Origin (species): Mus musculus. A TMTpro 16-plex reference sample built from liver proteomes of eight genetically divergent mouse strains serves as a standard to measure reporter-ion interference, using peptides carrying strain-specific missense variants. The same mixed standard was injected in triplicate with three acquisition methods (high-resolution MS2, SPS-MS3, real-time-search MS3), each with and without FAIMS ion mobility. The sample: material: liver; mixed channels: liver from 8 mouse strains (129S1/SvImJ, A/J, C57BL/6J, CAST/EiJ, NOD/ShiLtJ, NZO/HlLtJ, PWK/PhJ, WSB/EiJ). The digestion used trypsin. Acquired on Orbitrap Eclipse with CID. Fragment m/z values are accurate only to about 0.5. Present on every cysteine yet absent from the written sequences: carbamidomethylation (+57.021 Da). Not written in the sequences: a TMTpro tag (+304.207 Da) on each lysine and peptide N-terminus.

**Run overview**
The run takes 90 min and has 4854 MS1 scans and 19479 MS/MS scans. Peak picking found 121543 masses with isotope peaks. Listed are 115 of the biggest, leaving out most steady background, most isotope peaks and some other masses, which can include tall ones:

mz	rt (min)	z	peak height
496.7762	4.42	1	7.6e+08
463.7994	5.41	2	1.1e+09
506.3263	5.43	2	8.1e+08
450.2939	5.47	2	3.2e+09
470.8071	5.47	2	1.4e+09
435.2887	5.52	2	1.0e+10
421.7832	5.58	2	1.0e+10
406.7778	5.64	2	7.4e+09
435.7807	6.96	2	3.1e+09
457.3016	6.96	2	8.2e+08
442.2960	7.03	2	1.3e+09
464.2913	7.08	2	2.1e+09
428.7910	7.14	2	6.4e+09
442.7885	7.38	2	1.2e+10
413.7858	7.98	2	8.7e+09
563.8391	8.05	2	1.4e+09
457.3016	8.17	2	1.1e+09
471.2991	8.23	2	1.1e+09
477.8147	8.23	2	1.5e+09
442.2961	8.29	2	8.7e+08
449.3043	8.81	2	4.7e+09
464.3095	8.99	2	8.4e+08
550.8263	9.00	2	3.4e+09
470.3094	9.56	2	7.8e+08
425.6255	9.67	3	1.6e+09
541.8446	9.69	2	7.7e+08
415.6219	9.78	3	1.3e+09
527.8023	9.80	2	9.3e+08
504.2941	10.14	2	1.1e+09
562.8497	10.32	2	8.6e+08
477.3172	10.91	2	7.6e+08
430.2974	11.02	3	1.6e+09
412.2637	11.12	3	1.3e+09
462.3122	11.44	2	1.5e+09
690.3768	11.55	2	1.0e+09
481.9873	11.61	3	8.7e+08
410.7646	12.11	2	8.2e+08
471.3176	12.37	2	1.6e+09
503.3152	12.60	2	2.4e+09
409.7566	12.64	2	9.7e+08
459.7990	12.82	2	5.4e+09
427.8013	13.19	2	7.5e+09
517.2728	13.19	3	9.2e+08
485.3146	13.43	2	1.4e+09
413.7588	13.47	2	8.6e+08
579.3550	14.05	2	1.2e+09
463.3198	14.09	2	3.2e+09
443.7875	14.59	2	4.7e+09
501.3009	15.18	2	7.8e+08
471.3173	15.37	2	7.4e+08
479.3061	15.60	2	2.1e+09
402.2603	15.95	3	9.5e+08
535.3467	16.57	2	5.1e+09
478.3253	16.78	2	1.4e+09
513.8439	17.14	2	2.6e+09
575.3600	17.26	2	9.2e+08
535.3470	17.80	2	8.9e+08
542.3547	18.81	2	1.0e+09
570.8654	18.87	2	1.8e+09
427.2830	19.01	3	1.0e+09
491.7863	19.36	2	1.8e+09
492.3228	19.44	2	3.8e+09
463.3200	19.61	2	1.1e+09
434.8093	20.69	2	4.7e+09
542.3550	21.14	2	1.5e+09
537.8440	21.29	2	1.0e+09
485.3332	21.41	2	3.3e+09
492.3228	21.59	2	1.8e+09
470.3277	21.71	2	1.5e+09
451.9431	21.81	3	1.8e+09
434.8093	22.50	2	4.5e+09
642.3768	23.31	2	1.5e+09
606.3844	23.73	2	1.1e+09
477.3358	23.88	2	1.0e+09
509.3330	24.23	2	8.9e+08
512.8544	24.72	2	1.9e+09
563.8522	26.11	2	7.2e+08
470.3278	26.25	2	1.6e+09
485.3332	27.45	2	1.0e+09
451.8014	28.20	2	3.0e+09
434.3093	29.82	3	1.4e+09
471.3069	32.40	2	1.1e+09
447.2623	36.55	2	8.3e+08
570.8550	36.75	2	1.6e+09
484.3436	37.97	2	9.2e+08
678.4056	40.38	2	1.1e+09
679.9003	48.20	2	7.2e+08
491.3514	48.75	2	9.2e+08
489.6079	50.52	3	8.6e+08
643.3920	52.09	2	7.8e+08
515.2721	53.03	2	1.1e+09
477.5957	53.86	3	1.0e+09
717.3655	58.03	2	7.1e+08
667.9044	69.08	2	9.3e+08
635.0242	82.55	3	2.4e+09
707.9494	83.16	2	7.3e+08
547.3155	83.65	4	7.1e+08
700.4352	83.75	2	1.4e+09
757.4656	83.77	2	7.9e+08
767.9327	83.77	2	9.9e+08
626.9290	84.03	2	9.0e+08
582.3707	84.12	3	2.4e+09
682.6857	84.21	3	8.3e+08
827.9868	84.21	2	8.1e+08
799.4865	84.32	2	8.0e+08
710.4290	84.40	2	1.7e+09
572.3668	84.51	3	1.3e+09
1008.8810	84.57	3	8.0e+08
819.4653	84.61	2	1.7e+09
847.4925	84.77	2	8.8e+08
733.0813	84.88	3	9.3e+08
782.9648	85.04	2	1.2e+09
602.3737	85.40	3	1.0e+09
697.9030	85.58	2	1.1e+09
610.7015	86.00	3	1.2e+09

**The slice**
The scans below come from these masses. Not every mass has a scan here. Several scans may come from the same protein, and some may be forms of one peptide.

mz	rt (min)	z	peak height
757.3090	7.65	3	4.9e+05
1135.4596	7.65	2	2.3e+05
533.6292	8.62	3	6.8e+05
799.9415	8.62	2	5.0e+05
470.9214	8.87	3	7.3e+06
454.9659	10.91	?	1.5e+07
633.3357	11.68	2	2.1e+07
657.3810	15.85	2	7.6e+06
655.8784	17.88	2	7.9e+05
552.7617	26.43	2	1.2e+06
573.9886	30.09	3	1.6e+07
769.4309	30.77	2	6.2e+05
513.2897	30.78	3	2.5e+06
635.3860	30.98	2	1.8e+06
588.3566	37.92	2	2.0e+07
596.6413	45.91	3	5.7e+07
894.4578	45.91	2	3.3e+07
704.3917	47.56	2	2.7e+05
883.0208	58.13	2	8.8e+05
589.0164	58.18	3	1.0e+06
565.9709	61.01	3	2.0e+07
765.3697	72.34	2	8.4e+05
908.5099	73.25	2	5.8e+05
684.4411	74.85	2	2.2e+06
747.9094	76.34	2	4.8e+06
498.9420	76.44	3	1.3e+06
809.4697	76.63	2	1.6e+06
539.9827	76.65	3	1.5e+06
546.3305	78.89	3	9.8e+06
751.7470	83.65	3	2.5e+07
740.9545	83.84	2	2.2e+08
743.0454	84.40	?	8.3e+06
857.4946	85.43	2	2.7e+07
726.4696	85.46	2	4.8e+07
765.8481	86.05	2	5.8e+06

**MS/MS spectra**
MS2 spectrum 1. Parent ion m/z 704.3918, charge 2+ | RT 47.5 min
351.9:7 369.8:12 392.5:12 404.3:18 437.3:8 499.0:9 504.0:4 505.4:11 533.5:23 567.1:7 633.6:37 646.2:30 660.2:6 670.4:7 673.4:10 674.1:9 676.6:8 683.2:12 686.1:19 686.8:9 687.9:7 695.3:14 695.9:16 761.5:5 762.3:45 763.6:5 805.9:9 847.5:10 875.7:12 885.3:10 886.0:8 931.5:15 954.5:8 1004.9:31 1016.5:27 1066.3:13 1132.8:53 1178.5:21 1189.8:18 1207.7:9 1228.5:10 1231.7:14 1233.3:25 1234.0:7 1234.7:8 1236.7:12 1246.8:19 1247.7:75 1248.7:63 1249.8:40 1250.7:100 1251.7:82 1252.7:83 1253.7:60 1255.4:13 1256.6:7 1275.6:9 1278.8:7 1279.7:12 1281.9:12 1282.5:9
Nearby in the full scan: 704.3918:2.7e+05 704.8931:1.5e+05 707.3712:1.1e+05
Annotated peaks: 392.5 [b1], 404.3 [y3], 505.4 [b2], 533.5 [y4], 633.6 [b3], 646.2 [y5], 695.3 [precursor-H2O(2+)], 762.3 [b4], 875.7 [b5], 1016.5 [y8], 1132.8 [b7]
ID: SLQELEQTR, 0.99

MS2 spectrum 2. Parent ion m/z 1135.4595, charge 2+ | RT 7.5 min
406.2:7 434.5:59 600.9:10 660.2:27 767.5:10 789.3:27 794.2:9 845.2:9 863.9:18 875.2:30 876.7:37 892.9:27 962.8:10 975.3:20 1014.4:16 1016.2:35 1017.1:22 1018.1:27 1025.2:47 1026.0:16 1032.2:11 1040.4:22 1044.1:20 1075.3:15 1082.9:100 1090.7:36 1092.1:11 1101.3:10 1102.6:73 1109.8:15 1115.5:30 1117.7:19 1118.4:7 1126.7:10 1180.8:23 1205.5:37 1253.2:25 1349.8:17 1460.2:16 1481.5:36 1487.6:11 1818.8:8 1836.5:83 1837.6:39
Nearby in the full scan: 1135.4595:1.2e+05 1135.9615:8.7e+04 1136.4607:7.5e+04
Annotated peaks: 406.2 [a1], 434.5 [b1], 660.2 [b3], 789.3 [b4], 794.2 [y8], 975.3 [b6], 1082.9 [b17(2+)], 1090.7 [b7], 1126.7 [precursor-H2O(2+)], 1205.5 [b8], 1481.5 [y14], 1818.8 [y17-H2O], 1836.5 [y17], 1837.6 [y17 isotope]
ID: EPEEGEDDRDSANGEDDS, 0.99

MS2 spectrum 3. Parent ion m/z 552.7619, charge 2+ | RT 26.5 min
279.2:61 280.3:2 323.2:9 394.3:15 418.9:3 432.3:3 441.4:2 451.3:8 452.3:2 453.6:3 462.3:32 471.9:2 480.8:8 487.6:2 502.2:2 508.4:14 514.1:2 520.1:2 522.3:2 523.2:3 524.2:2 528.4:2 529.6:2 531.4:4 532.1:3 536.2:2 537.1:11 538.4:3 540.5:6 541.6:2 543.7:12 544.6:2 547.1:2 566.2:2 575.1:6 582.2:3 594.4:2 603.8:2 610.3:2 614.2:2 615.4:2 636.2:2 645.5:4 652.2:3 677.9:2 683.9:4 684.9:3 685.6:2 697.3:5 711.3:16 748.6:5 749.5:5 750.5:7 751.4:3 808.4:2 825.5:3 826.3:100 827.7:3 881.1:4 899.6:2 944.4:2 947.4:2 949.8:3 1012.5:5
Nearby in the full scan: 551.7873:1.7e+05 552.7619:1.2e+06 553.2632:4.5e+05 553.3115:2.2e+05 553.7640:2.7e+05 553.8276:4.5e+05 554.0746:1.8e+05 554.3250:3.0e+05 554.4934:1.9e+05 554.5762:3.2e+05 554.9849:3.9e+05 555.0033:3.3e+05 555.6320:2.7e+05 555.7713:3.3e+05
Annotated peaks: 279.2 [y2], 394.3 [y3], 523.2 [y4], 543.7 [precursor-H2O(2+)], 582.2 [b3], 711.3 [b4], 826.3 [b5]
ID: GGYEDPY, 0.85

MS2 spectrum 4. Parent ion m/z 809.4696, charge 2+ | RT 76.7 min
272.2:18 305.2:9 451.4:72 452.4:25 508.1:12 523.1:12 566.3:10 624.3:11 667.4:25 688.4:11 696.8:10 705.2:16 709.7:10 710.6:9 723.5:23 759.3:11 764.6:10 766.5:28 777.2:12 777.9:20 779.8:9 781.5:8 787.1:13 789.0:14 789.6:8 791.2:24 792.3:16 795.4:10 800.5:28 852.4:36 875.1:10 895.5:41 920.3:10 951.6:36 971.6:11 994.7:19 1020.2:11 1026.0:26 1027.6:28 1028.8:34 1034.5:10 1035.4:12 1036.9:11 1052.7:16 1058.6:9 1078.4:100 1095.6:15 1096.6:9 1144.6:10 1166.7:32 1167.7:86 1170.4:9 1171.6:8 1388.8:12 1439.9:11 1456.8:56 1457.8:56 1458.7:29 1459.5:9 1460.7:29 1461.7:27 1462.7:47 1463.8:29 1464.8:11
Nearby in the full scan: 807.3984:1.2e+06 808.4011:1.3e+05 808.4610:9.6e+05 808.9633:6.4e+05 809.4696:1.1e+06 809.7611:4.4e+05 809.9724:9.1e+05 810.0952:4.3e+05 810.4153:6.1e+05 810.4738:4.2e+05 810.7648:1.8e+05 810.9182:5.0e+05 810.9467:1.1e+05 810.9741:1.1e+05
Annotated peaks: 451.4 [y1], 452.4 [b1], 566.3 [y2], 624.3 [b3], 667.4 [y3], 723.5 [b4], 766.5 [y4], 800.5 [precursor-H2O(2+)], 852.4 [b5], 895.5 [y5], 951.6 [b6], 994.7 [y6], 1052.7 [b7], 1095.6 [y7], 1096.6 [y7 isotope], 1166.7 [y8], 1167.7 [b8]
ID: FATVEVTDK, 0.99

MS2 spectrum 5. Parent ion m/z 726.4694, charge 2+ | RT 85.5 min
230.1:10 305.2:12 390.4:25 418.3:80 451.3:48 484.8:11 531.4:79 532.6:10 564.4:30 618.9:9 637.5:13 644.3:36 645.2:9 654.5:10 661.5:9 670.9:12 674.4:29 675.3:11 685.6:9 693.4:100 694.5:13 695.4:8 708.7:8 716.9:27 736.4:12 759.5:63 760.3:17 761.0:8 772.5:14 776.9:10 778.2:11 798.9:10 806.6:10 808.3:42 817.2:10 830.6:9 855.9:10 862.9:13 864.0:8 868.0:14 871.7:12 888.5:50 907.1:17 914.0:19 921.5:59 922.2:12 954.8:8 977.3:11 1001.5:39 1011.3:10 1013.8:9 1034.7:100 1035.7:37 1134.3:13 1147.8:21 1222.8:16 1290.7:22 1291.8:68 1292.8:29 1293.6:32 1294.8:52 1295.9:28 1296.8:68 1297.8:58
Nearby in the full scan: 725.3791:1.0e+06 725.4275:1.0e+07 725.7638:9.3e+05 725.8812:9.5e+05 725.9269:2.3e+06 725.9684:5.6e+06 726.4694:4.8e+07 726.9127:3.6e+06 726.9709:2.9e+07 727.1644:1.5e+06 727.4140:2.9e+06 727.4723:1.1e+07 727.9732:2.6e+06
Annotated peaks: 390.4 [a1], 418.3 [b1], 451.3 [y1], 531.4 [b2], 564.4 [y2], 644.3 [b3], 645.2 [b3 isotope], 693.4 [y3], 694.5 [y3 isotope], 759.5 [b4], 760.3 [b4 isotope], 808.3 [y4], 888.5 [b5], 921.5 [y5], 1001.5 [b6], 1034.7 [y6], 1035.7 [y6 isotope]
ID: IILDELK, 0.99

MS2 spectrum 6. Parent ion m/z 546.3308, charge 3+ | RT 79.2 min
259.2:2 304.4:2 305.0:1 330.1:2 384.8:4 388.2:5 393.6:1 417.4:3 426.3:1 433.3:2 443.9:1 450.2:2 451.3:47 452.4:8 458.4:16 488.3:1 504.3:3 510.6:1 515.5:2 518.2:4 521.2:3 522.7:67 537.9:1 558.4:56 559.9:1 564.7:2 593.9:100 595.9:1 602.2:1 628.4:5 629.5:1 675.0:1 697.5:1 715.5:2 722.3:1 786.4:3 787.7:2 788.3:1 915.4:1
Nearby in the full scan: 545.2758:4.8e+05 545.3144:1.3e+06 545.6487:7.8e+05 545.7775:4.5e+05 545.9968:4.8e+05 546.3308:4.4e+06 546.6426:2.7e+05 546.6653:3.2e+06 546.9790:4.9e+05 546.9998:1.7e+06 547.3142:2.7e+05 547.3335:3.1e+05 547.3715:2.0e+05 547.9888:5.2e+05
Annotated peaks: 384.8 [b5-H2O(2+)], 417.4 [y5-H2O(2+)], 433.3 [y1-H2O], 451.3 [y1], 452.4 [y1 isotope], 458.4 [b6(2+)], 504.3 [y2-H2O], 522.7 [b7(2+) or y2], 558.4 [b8(2+)], 593.9 [b9(2+)], 628.4 [b3], 629.5 [b3 isotope], 715.5 [b4], 786.4 [b5]
ID: PLLSAEEAAK, 0.99

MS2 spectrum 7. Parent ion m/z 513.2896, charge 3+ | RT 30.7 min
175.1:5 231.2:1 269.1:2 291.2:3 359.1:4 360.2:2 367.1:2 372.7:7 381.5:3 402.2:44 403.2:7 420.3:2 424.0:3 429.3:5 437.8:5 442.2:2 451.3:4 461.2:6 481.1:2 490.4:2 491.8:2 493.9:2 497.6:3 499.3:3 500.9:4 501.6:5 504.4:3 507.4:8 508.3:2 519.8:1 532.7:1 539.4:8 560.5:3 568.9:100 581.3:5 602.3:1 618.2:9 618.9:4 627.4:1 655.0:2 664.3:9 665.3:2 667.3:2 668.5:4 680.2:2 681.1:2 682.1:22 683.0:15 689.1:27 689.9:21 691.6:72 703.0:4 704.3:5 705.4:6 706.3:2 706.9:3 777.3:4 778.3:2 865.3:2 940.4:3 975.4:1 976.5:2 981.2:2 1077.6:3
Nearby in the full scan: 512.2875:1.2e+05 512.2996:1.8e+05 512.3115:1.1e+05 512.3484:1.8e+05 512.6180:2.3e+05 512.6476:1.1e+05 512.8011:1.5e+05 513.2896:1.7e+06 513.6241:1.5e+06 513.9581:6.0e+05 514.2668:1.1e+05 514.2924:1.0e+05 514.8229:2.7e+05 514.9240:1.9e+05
Annotated peaks: 175.1 [y1], 402.2 [y3], 403.2 [y3 isotope], 437.8 [b4(2+)], 461.2 [b1], 539.4 [y8(2+)], 568.9 [b6(2+)], 581.3 [b2-NH3], 618.2 [b7(2+)], 664.3 [y5], 665.3 [y5 isotope], 682.1 [b8(2+)], 777.3 [y6], 778.3 [y6 isotope], 940.4 [y7], 1077.6 [y8]
ID: RHYLFDVQR, 0.99

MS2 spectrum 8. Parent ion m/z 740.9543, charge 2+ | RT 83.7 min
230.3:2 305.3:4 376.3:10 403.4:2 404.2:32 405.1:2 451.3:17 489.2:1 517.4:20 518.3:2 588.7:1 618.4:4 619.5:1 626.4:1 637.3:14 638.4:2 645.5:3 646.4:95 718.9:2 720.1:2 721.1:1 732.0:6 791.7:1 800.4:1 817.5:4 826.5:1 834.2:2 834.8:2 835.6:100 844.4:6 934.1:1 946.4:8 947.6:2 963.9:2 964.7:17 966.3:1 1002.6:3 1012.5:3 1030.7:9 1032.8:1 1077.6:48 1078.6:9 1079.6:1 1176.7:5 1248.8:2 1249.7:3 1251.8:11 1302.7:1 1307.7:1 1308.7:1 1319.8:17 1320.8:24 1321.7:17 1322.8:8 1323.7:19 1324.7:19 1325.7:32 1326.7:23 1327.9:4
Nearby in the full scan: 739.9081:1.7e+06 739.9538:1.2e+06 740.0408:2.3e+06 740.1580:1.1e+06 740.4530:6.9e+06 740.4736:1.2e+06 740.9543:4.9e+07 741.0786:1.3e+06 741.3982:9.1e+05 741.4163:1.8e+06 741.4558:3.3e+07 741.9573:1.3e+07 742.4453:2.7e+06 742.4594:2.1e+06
Annotated peaks: 376.3 [a1], 404.2 [b1], 405.1 [b1 isotope], 451.3 [y1], 517.4 [b2], 518.3 [b2 isotope], 618.4 [a3], 637.3 [y2], 638.4 [y2 isotope], 646.4 [b3], 732.0 [precursor-H2O(2+)], 817.5 [y4-H2O], 835.6 [y4], 844.4 [b5], 946.4 [y5-H2O], 964.7 [y5], 1002.6 [a6], 1012.5 [b6-H2O], 1030.7 [b6], 1077.6 [y6], 1078.6 [y6 isotope]
ID: VLEPTWK, 0.99

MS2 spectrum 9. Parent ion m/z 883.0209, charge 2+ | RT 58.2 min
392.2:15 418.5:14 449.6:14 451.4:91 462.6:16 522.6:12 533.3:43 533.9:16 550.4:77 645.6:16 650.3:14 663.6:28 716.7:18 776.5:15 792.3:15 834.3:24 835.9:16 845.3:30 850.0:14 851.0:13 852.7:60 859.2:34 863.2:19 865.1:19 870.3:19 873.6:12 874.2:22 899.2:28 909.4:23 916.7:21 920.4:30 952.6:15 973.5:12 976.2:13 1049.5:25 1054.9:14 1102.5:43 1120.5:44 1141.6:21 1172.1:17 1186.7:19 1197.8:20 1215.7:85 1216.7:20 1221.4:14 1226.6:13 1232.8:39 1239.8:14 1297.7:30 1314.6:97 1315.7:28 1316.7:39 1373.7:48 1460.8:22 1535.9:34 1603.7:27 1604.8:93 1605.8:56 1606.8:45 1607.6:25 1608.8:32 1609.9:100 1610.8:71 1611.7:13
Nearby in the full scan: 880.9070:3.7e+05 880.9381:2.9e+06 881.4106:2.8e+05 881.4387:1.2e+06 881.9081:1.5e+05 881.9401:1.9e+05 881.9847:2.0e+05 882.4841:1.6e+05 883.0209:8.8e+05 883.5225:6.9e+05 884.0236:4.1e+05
Annotated peaks: 392.2 [b1], 451.4 [y1], 550.4 [y2], 663.6 [y3], 792.3 [y4], 845.3 [b6], 874.2 [precursor-H2O(2+)], 920.4 [y5], 973.5 [b7], 1049.5 [y6], 1102.5 [b8], 1120.5 [y7], 1215.7 [b9], 1216.7 [b9 isotope], 1297.7 [b10-NH3], 1314.6 [b10], 1315.7 [b10 isotope], 1316.7 [y9], 1373.7 [y10]
ID: SGPVAEQEIVK, 0.99

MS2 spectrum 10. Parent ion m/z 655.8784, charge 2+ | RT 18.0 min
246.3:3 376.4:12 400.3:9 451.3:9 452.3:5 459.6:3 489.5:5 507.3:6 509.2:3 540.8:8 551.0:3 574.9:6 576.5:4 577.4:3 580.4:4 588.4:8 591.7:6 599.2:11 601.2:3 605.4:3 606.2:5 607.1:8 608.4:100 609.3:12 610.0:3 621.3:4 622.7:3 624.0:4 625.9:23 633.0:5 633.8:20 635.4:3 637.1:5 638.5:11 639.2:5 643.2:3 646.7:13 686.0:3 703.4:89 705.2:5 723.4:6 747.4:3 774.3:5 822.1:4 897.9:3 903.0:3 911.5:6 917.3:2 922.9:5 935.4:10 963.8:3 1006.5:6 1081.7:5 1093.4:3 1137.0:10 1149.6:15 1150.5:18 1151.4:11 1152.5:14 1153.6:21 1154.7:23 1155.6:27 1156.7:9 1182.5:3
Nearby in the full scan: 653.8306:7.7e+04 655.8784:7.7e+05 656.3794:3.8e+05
Annotated peaks: 246.3 [y2], 376.4 [b1], 400.3 [y4], 489.5 [b2], 588.4 [b3], 608.4 [y6], 609.3 [y6 isotope], 703.4 [b4], 723.4 [y7], 911.5 [b6], 935.4 [y9]
ID: ALVDAHGPAR, 0.99

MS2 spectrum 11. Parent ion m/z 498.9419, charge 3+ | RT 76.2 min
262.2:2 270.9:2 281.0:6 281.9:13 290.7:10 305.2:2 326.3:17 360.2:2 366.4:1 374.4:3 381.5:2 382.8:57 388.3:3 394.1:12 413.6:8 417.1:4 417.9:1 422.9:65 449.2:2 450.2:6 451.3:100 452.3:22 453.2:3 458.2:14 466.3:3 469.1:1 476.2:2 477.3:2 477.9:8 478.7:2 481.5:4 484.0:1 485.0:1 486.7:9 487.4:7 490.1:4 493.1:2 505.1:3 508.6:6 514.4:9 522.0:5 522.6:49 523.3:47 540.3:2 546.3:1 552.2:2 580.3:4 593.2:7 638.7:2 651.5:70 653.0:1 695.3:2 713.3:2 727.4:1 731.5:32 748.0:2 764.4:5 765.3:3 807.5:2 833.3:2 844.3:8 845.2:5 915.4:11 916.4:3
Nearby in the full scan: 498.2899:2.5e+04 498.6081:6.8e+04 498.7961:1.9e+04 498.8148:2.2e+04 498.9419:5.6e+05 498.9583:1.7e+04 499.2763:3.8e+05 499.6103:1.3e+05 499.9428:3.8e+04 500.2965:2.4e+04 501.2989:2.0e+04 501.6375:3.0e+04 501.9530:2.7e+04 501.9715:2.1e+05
Annotated peaks: 290.7 [y2(2+)], 326.3 [b3(2+)], 413.6 [y4-H2O(2+)], 422.9 [y4(2+)], 451.3 [y1], 452.3 [y1 isotope], 458.2 [b5(2+)], 486.7 [y5(2+)], 522.6 [b6(2+)], 523.3 [b2], 580.3 [y2], 651.5 [b3], 844.3 [y4], 845.2 [y4 isotope], 915.4 [b5], 916.4 [b5 isotope]
ID: MSQYTEK, 0.85

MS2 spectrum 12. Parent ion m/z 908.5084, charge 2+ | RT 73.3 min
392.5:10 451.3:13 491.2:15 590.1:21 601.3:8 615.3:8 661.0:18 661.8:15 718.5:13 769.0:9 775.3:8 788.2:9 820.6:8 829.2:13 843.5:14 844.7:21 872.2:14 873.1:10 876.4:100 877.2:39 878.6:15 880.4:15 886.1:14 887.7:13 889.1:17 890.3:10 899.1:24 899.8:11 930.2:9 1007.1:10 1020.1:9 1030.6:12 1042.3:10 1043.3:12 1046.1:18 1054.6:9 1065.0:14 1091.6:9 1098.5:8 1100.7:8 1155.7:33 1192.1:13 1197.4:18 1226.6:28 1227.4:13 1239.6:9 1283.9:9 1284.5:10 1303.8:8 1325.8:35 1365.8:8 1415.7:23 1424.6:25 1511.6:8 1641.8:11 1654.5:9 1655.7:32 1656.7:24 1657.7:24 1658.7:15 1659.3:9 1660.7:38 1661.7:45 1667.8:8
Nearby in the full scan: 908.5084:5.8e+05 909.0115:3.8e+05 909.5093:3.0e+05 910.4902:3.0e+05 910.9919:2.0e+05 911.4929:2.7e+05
Annotated peaks: 491.2 [b2], 590.1 [b3], 615.3 [y5], 718.5 [b5], 775.3 [b6], 872.2 [b7], 873.1 [b7 isotope], 1098.5 [y10], 1100.7 [b9], 1155.7 [y11], 1226.6 [y12], 1227.4 [y12 isotope], 1325.8 [y13], 1415.7 [b12], 1424.6 [y14], 1641.8 [b14]
ID: SVVAGGPEVTLTPER, 0.99

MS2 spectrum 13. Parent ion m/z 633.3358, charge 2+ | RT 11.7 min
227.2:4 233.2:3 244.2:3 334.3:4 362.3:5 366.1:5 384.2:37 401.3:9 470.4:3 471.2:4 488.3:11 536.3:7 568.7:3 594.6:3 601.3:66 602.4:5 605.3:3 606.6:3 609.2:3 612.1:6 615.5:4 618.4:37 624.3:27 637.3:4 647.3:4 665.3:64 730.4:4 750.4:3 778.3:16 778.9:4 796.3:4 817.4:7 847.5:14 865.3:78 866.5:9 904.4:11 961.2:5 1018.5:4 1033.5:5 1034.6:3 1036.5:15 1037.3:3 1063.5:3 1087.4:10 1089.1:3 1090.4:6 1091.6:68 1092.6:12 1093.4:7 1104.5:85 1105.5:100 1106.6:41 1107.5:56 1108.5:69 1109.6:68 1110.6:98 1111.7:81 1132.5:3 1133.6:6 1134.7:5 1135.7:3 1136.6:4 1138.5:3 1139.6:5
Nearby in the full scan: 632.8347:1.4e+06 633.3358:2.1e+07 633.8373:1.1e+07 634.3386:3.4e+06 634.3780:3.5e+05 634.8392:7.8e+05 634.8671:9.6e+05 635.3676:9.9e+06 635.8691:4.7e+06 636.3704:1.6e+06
Annotated peaks: 334.3 [a1], 362.3 [b1], 401.3 [y3], 471.2 [y4-NH3], 488.3 [y4], 536.3 [b3], 601.3 [y5], 602.4 [y5 isotope], 624.3 [precursor-H2O(2+)], 637.3 [a4], 647.3 [b4-H2O], 665.3 [b4], 730.4 [y6], 778.3 [b5], 817.4 [y7], 847.5 [b6-H2O], 865.3 [b6], 904.4 [y8], 1063.5 [a8], 1091.6 [b8], 1092.6 [b8 isotope]
ID: GSSELSPER, 0.99

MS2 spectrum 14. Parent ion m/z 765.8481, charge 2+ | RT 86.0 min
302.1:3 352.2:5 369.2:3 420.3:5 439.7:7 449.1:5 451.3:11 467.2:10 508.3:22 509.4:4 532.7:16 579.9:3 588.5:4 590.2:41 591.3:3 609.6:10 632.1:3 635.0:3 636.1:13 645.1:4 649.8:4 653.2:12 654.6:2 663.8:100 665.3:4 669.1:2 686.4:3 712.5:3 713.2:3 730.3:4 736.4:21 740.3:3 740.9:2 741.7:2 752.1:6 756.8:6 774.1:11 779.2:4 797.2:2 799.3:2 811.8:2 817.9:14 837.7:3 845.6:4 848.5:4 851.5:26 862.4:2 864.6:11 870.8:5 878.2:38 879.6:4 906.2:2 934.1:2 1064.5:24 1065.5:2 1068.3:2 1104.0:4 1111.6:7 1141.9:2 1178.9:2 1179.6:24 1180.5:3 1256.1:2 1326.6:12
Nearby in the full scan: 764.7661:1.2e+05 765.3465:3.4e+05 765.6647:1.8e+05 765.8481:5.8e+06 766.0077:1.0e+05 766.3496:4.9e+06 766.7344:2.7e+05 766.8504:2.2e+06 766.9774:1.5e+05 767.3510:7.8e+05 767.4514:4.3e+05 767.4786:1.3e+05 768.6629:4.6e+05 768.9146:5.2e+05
Annotated peaks: 352.2 [y2], 420.3 [b1], 449.1 [y3-H2O], 467.2 [y3], 653.2 [y4], 756.8 [precursor-H2O(2+)], 1064.5 [b6], 1065.5 [b6 isotope], 1111.6 [y8], 1179.6 [b7], 1180.5 [b7 isotope], 1326.6 [b8]
ID: DPDM(+15.99)VWDFW, 0.85; DP(+15.99)DMVWDFW, 0.10
Positional isomers that this scan does not fully resolve.

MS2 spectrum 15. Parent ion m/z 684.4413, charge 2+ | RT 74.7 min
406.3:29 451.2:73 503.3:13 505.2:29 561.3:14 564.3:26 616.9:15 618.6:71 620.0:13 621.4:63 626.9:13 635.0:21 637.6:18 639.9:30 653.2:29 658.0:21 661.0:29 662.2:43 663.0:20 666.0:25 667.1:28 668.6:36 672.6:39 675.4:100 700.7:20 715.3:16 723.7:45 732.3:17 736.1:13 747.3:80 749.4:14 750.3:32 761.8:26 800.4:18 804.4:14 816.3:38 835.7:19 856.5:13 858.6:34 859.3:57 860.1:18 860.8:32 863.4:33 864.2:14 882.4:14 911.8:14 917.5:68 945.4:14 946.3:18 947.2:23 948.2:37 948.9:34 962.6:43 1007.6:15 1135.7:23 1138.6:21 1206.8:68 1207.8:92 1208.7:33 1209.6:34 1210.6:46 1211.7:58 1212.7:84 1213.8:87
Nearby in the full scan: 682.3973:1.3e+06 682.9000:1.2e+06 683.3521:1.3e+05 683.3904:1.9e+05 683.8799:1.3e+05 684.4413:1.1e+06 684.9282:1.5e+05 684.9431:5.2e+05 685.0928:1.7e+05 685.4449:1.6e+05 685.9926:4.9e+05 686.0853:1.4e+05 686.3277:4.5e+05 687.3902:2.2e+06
Annotated peaks: 406.3 [b1], 451.2 [y1], 505.2 [b2], 564.3 [y2], 621.4 [y3], 675.4 [precursor-H2O(2+)], 747.3 [b4], 750.3 [y4], 804.4 [b5], 863.4 [y5], 917.5 [b6], 962.6 [y6]
ID: TVIEGLK, 0.98

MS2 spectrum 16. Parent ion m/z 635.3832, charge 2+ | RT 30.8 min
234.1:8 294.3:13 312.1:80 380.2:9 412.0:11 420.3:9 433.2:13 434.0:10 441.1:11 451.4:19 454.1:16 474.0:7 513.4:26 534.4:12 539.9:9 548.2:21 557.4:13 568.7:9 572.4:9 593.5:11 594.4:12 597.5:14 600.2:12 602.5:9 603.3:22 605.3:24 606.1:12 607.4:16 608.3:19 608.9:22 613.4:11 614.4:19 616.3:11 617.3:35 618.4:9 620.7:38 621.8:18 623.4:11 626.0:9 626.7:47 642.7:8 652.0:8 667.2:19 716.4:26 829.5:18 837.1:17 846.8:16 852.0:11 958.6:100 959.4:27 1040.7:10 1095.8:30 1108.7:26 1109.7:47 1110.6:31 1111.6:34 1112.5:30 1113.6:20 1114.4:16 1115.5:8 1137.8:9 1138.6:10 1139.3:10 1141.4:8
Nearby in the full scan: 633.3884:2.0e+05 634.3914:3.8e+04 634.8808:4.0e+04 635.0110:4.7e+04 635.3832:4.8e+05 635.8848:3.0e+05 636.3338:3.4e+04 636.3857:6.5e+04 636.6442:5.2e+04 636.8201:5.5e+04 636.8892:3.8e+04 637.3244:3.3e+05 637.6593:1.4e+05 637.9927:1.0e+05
Annotated peaks: 312.1 [y2], 433.2 [b1], 441.1 [y3], 603.3 [b3], 626.7 [precursor-H2O(2+)], 667.2 [y5], 716.4 [b4], 829.5 [b5], 958.6 [b6], 1095.8 [b7]
ID: QGILLEHR, 0.98

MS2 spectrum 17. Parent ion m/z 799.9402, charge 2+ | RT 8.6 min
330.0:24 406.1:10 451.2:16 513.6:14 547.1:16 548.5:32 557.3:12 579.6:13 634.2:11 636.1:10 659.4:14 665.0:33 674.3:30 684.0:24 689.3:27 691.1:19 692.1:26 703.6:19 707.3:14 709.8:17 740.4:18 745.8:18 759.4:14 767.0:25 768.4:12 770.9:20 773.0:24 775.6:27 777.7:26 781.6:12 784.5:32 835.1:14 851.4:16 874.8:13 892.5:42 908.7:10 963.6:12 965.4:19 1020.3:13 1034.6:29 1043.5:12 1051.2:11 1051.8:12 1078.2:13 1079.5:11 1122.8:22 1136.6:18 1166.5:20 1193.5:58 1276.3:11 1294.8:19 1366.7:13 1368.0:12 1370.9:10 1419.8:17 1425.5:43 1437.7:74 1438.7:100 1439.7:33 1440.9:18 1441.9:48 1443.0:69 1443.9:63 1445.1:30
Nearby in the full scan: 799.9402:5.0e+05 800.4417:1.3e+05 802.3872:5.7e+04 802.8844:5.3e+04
Annotated peaks: 406.1 [b1], 451.2 [y1], 579.6 [y3], 634.2 [b5], 707.3 [y5], 851.4 [y7], 892.5 [b9], 908.7 [y8], 963.6 [b10], 965.4 [y9], 1079.5 [y11], 1136.6 [y12], 1193.5 [y13]
ID: TGGGGGGSGAGAGK, 0.99

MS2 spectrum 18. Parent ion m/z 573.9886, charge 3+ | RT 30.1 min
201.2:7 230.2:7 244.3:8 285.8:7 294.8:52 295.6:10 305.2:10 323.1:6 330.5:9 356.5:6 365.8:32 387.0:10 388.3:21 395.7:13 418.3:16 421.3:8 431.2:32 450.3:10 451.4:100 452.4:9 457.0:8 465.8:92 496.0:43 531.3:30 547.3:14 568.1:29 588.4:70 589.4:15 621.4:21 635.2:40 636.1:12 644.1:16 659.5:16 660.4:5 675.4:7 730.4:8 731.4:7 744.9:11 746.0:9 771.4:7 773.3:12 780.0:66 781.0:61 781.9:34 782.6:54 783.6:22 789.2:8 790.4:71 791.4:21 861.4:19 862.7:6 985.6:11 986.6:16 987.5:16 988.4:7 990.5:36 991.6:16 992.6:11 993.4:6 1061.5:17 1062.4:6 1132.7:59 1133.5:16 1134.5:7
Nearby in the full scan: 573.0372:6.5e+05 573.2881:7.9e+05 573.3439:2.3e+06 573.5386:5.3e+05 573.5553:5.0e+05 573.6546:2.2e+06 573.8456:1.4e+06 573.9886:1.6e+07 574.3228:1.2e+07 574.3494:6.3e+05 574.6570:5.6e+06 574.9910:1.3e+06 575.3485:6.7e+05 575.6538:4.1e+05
Annotated peaks: 294.8 [y2(2+)], 365.8 [y4(2+)], 395.7 [b4(2+)], 418.3 [b1], 421.3 [y5-H2O(2+)], 431.2 [b5(2+)], 451.4 [y1], 452.4 [y1 isotope], 457.0 [y6-H2O(2+)], 465.8 [y6(2+)], 496.0 [b6(2+)], 531.3 [b7(2+)], 547.3 [b2], 568.1 [precursor-H2O(3+)], 588.4 [y2], 589.4 [y2 isotope], 635.2 [b9(2+)], 659.5 [y3], 660.4 [y3 isotope], 675.4 [b3], 730.4 [y4], 790.4 [b4], 791.4 [b4 isotope], 861.4 [b5], 990.5 [b6], 991.6 [b6 isotope], 1061.5 [b7], 1062.4 [b7 isotope], 1132.7 [b8], 1133.5 [b8 isotope]
ID: LEQDAEAAHK, 0.99

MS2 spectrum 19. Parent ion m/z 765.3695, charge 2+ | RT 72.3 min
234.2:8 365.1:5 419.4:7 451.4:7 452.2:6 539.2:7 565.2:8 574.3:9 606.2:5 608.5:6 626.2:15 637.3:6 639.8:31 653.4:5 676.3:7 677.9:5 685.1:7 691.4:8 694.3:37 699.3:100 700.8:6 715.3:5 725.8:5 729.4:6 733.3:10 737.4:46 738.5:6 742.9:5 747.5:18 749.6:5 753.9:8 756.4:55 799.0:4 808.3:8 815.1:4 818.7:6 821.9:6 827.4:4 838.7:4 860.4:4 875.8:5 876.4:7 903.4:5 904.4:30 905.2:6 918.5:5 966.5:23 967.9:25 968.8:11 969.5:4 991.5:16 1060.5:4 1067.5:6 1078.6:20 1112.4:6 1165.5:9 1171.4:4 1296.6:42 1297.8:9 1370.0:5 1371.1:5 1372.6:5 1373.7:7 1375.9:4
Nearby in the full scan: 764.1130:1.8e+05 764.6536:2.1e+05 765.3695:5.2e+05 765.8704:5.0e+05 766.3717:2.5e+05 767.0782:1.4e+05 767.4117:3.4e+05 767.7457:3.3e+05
Annotated peaks: 234.2 [y2], 365.1 [y3], 452.2 [y4], 539.2 [y5], 626.2 [y6], 676.3 [b3], 756.4 [precursor-H2O(2+)], 876.4 [a5], 904.4 [b5], 905.2 [b5 isotope], 991.5 [b6], 1060.5 [b7-H2O], 1078.6 [b7], 1112.4 [y10], 1165.5 [b8], 1296.6 [b9], 1297.8 [b9 isotope]
ID: LEEDISSSMTN, 0.99

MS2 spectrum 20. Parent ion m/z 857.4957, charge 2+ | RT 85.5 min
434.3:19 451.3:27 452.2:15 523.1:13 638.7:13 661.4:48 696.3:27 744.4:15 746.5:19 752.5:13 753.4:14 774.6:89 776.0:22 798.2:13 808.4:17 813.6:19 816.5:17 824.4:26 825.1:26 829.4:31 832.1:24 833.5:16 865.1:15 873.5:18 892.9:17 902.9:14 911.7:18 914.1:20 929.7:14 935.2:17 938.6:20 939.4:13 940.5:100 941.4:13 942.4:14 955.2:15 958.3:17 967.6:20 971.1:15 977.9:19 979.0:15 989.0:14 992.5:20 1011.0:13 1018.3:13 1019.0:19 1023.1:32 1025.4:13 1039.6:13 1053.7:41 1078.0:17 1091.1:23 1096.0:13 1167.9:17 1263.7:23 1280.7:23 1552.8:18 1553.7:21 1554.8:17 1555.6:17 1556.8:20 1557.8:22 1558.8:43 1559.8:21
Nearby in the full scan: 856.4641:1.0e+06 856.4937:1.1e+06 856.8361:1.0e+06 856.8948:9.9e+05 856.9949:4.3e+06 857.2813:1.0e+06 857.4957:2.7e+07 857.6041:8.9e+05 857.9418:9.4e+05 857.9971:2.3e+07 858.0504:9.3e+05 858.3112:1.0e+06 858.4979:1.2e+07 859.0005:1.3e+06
Annotated peaks: 434.3 [b1], 451.3 [y1], 661.4 [b3], 696.3 [y4], 746.5 [a4], 774.6 [b4], 940.5 [y6], 941.4 [y6 isotope], 1053.7 [y7], 1263.7 [b9], 1280.7 [y9]
ID: ELNLPFGGMK, 0.99

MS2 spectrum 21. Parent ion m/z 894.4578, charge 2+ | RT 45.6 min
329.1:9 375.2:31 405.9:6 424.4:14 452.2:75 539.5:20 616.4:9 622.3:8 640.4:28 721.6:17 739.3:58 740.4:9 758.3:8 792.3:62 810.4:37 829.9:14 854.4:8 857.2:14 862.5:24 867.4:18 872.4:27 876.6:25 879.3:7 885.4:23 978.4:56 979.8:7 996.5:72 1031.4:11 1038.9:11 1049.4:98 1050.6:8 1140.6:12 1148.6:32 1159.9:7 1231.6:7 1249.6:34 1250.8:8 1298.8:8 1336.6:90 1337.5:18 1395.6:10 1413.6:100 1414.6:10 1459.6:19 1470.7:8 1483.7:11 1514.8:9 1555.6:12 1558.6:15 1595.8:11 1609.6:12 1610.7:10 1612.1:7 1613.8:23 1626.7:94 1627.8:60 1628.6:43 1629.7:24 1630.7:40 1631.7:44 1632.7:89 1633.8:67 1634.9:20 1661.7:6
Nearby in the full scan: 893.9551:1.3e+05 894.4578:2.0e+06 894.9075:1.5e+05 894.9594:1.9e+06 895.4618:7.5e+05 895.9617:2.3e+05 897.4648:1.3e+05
Annotated peaks: 375.2 [y3], 424.4 [a1], 452.2 [b1], 539.5 [b2], 616.4 [y13-H2O(2+)], 622.3 [b3-H2O], 640.4 [b3], 739.3 [b4], 740.4 [b4 isotope], 792.3 [y8], 810.4 [b5], 867.4 [b6], 885.4 [precursor-H2O(2+)], 978.4 [y10], 996.5 [b7], 1031.4 [y11-H2O], 1049.4 [y11], 1050.6 [y11 isotope], 1140.6 [b9], 1148.6 [y12], 1231.6 [y13-H2O], 1249.6 [y13], 1250.8 [y13 isotope], 1298.8 [b11], 1336.6 [y14], 1337.5 [y14 isotope], 1395.6 [b12-H2O], 1413.6 [b12], 1414.6 [b12 isotope], 1514.8 [b13], 1595.8 [b14-H2O], 1613.8 [b14]
ID: FSTVAGESGSADTVR, 0.99

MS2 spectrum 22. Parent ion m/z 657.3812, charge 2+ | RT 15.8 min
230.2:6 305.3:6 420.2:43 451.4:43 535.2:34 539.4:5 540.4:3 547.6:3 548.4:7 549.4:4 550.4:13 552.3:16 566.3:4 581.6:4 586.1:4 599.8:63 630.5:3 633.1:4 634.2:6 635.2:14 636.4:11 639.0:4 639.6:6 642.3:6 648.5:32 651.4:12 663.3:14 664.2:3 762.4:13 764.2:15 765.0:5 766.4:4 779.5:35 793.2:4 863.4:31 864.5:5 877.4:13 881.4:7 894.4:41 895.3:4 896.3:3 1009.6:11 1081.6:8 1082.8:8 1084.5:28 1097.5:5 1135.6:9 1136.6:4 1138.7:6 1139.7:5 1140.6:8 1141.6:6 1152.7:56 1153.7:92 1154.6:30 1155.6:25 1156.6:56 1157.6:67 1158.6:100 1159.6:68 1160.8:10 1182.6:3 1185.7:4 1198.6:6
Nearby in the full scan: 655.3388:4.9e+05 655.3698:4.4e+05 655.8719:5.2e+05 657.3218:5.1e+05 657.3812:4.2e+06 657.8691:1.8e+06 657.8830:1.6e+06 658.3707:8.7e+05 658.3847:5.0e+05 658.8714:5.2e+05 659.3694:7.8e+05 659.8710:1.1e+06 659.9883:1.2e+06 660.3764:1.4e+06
Annotated peaks: 451.4 [y1], 548.4 [y2], 550.4 [b3], 635.2 [y3], 648.5 [precursor-H2O(2+)], 651.4 [a4], 764.2 [y4], 765.0 [y4 isotope], 766.4 [b5], 863.4 [b6], 864.5 [b6 isotope]
ID: TGSESPK, 0.25

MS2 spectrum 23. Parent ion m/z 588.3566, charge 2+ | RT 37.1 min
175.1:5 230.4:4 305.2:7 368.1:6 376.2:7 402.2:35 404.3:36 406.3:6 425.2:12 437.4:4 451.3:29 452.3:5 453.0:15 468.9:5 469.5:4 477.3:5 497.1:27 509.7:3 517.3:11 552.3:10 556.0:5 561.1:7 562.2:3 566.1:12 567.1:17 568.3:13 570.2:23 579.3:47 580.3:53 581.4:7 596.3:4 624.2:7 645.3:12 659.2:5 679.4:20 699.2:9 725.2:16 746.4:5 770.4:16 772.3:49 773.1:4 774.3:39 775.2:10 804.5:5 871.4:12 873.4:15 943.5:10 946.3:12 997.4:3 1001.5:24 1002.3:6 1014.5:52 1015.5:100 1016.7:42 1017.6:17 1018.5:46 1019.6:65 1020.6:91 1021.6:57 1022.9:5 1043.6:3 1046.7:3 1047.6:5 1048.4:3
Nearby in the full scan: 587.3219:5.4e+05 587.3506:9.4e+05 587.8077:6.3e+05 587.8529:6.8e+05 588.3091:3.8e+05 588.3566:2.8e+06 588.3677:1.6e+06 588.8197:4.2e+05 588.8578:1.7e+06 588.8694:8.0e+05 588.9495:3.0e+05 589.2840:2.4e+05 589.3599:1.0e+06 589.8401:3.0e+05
Annotated peaks: 175.1 [y1], 376.2 [a1], 402.2 [y3], 404.3 [b1], 517.3 [b2], 579.3 [precursor-H2O(2+)], 580.3 [precursor-NH3(2+)], 645.3 [b3], 659.2 [y5], 746.4 [a4], 772.3 [y6], 773.1 [y6 isotope], 774.3 [b4], 775.2 [b4 isotope], 873.4 [b5], 1001.5 [b6], 1002.3 [b6 isotope]
ID: VLQEVQR, 0.98

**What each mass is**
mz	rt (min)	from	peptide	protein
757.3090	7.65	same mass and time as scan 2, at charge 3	EPEEGEDDRDSANGEDDS	Hnrnpc
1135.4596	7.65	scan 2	EPEEGEDDRDSANGEDDS	Hnrnpc
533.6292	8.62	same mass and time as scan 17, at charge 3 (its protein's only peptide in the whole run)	TGGGGGGSGAGAGK	Cebpa (rests on one peptide)
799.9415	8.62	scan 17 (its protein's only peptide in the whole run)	TGGGGGGSGAGAGK	Cebpa (rests on one peptide)
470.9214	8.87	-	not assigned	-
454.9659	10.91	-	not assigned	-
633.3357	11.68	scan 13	GSSELSPER	Prodh2
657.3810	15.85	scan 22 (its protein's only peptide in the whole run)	TGSESPK (only a guess)	Axin1, if the peptide is right (rests on one peptide)
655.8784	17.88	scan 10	ALVDAHGPAR	Prodh2
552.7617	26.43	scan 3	GGYEDPY	Syncrip
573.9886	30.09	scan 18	LEQDAEAAHK	Prodh2
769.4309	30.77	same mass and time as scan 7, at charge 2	RHYLFDVQR	Atp5pb
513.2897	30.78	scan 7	RHYLFDVQR	Atp5pb
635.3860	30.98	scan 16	QGILLEHR	Prxl2a
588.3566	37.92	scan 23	VLQEVQR	Tmt1b
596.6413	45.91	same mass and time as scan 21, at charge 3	FSTVAGESGSADTVR	a variant or close relative of Cat
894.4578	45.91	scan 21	FSTVAGESGSADTVR	a variant or close relative of Cat
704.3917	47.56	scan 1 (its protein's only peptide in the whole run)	SLQELEQTR	Rex1bd (rests on one peptide)
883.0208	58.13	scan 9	SGPVAEQEIVK	Inmt
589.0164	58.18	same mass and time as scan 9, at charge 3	SGPVAEQEIVK	Inmt
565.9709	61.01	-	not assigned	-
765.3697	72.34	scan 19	LEEDISSSMTN	Pcbp2
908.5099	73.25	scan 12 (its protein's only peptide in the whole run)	SVVAGGPEVTLTPER	D2hgdh (rests on one peptide)
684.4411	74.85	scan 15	TVIEGLK	C8a
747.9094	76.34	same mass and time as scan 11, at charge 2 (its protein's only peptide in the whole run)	MSQYTEK	Pja2 (rests on one peptide)
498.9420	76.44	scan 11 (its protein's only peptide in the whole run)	MSQYTEK	Pja2 (rests on one peptide)
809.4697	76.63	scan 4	FATVEVTDK	Hebp1
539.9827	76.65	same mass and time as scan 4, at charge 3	FATVEVTDK	Hebp1
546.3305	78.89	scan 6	PLLSAEEAAK	Snd1
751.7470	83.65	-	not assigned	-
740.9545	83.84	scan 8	VLEPTWK	Tmt1b
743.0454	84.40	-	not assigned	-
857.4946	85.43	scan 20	ELNLPFGGMK	Aldh8a1
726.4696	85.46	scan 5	IILDELK	Ugt2b36
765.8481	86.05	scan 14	DPDM(+15.99)VWDFW (site uncertain)	Cat

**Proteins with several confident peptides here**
- Scans 8 and 23: 2 peptides of Thiol S-methyltransferase TMT1B (Tmt1b, Q9DD20). These scans cover residues 156-162 and 190-196 of its 244 residues.
- Scans 10, 13 and 18: 3 peptides of Hydroxyproline dehydrogenase (Prodh2, Q8VCZ9). These scans cover residues 144-153, 182-190 and 284-293 of its 456 residues.
- Scans 14 and 21: 2 peptides of Catalase (Cat, P24270) or of its close relatives.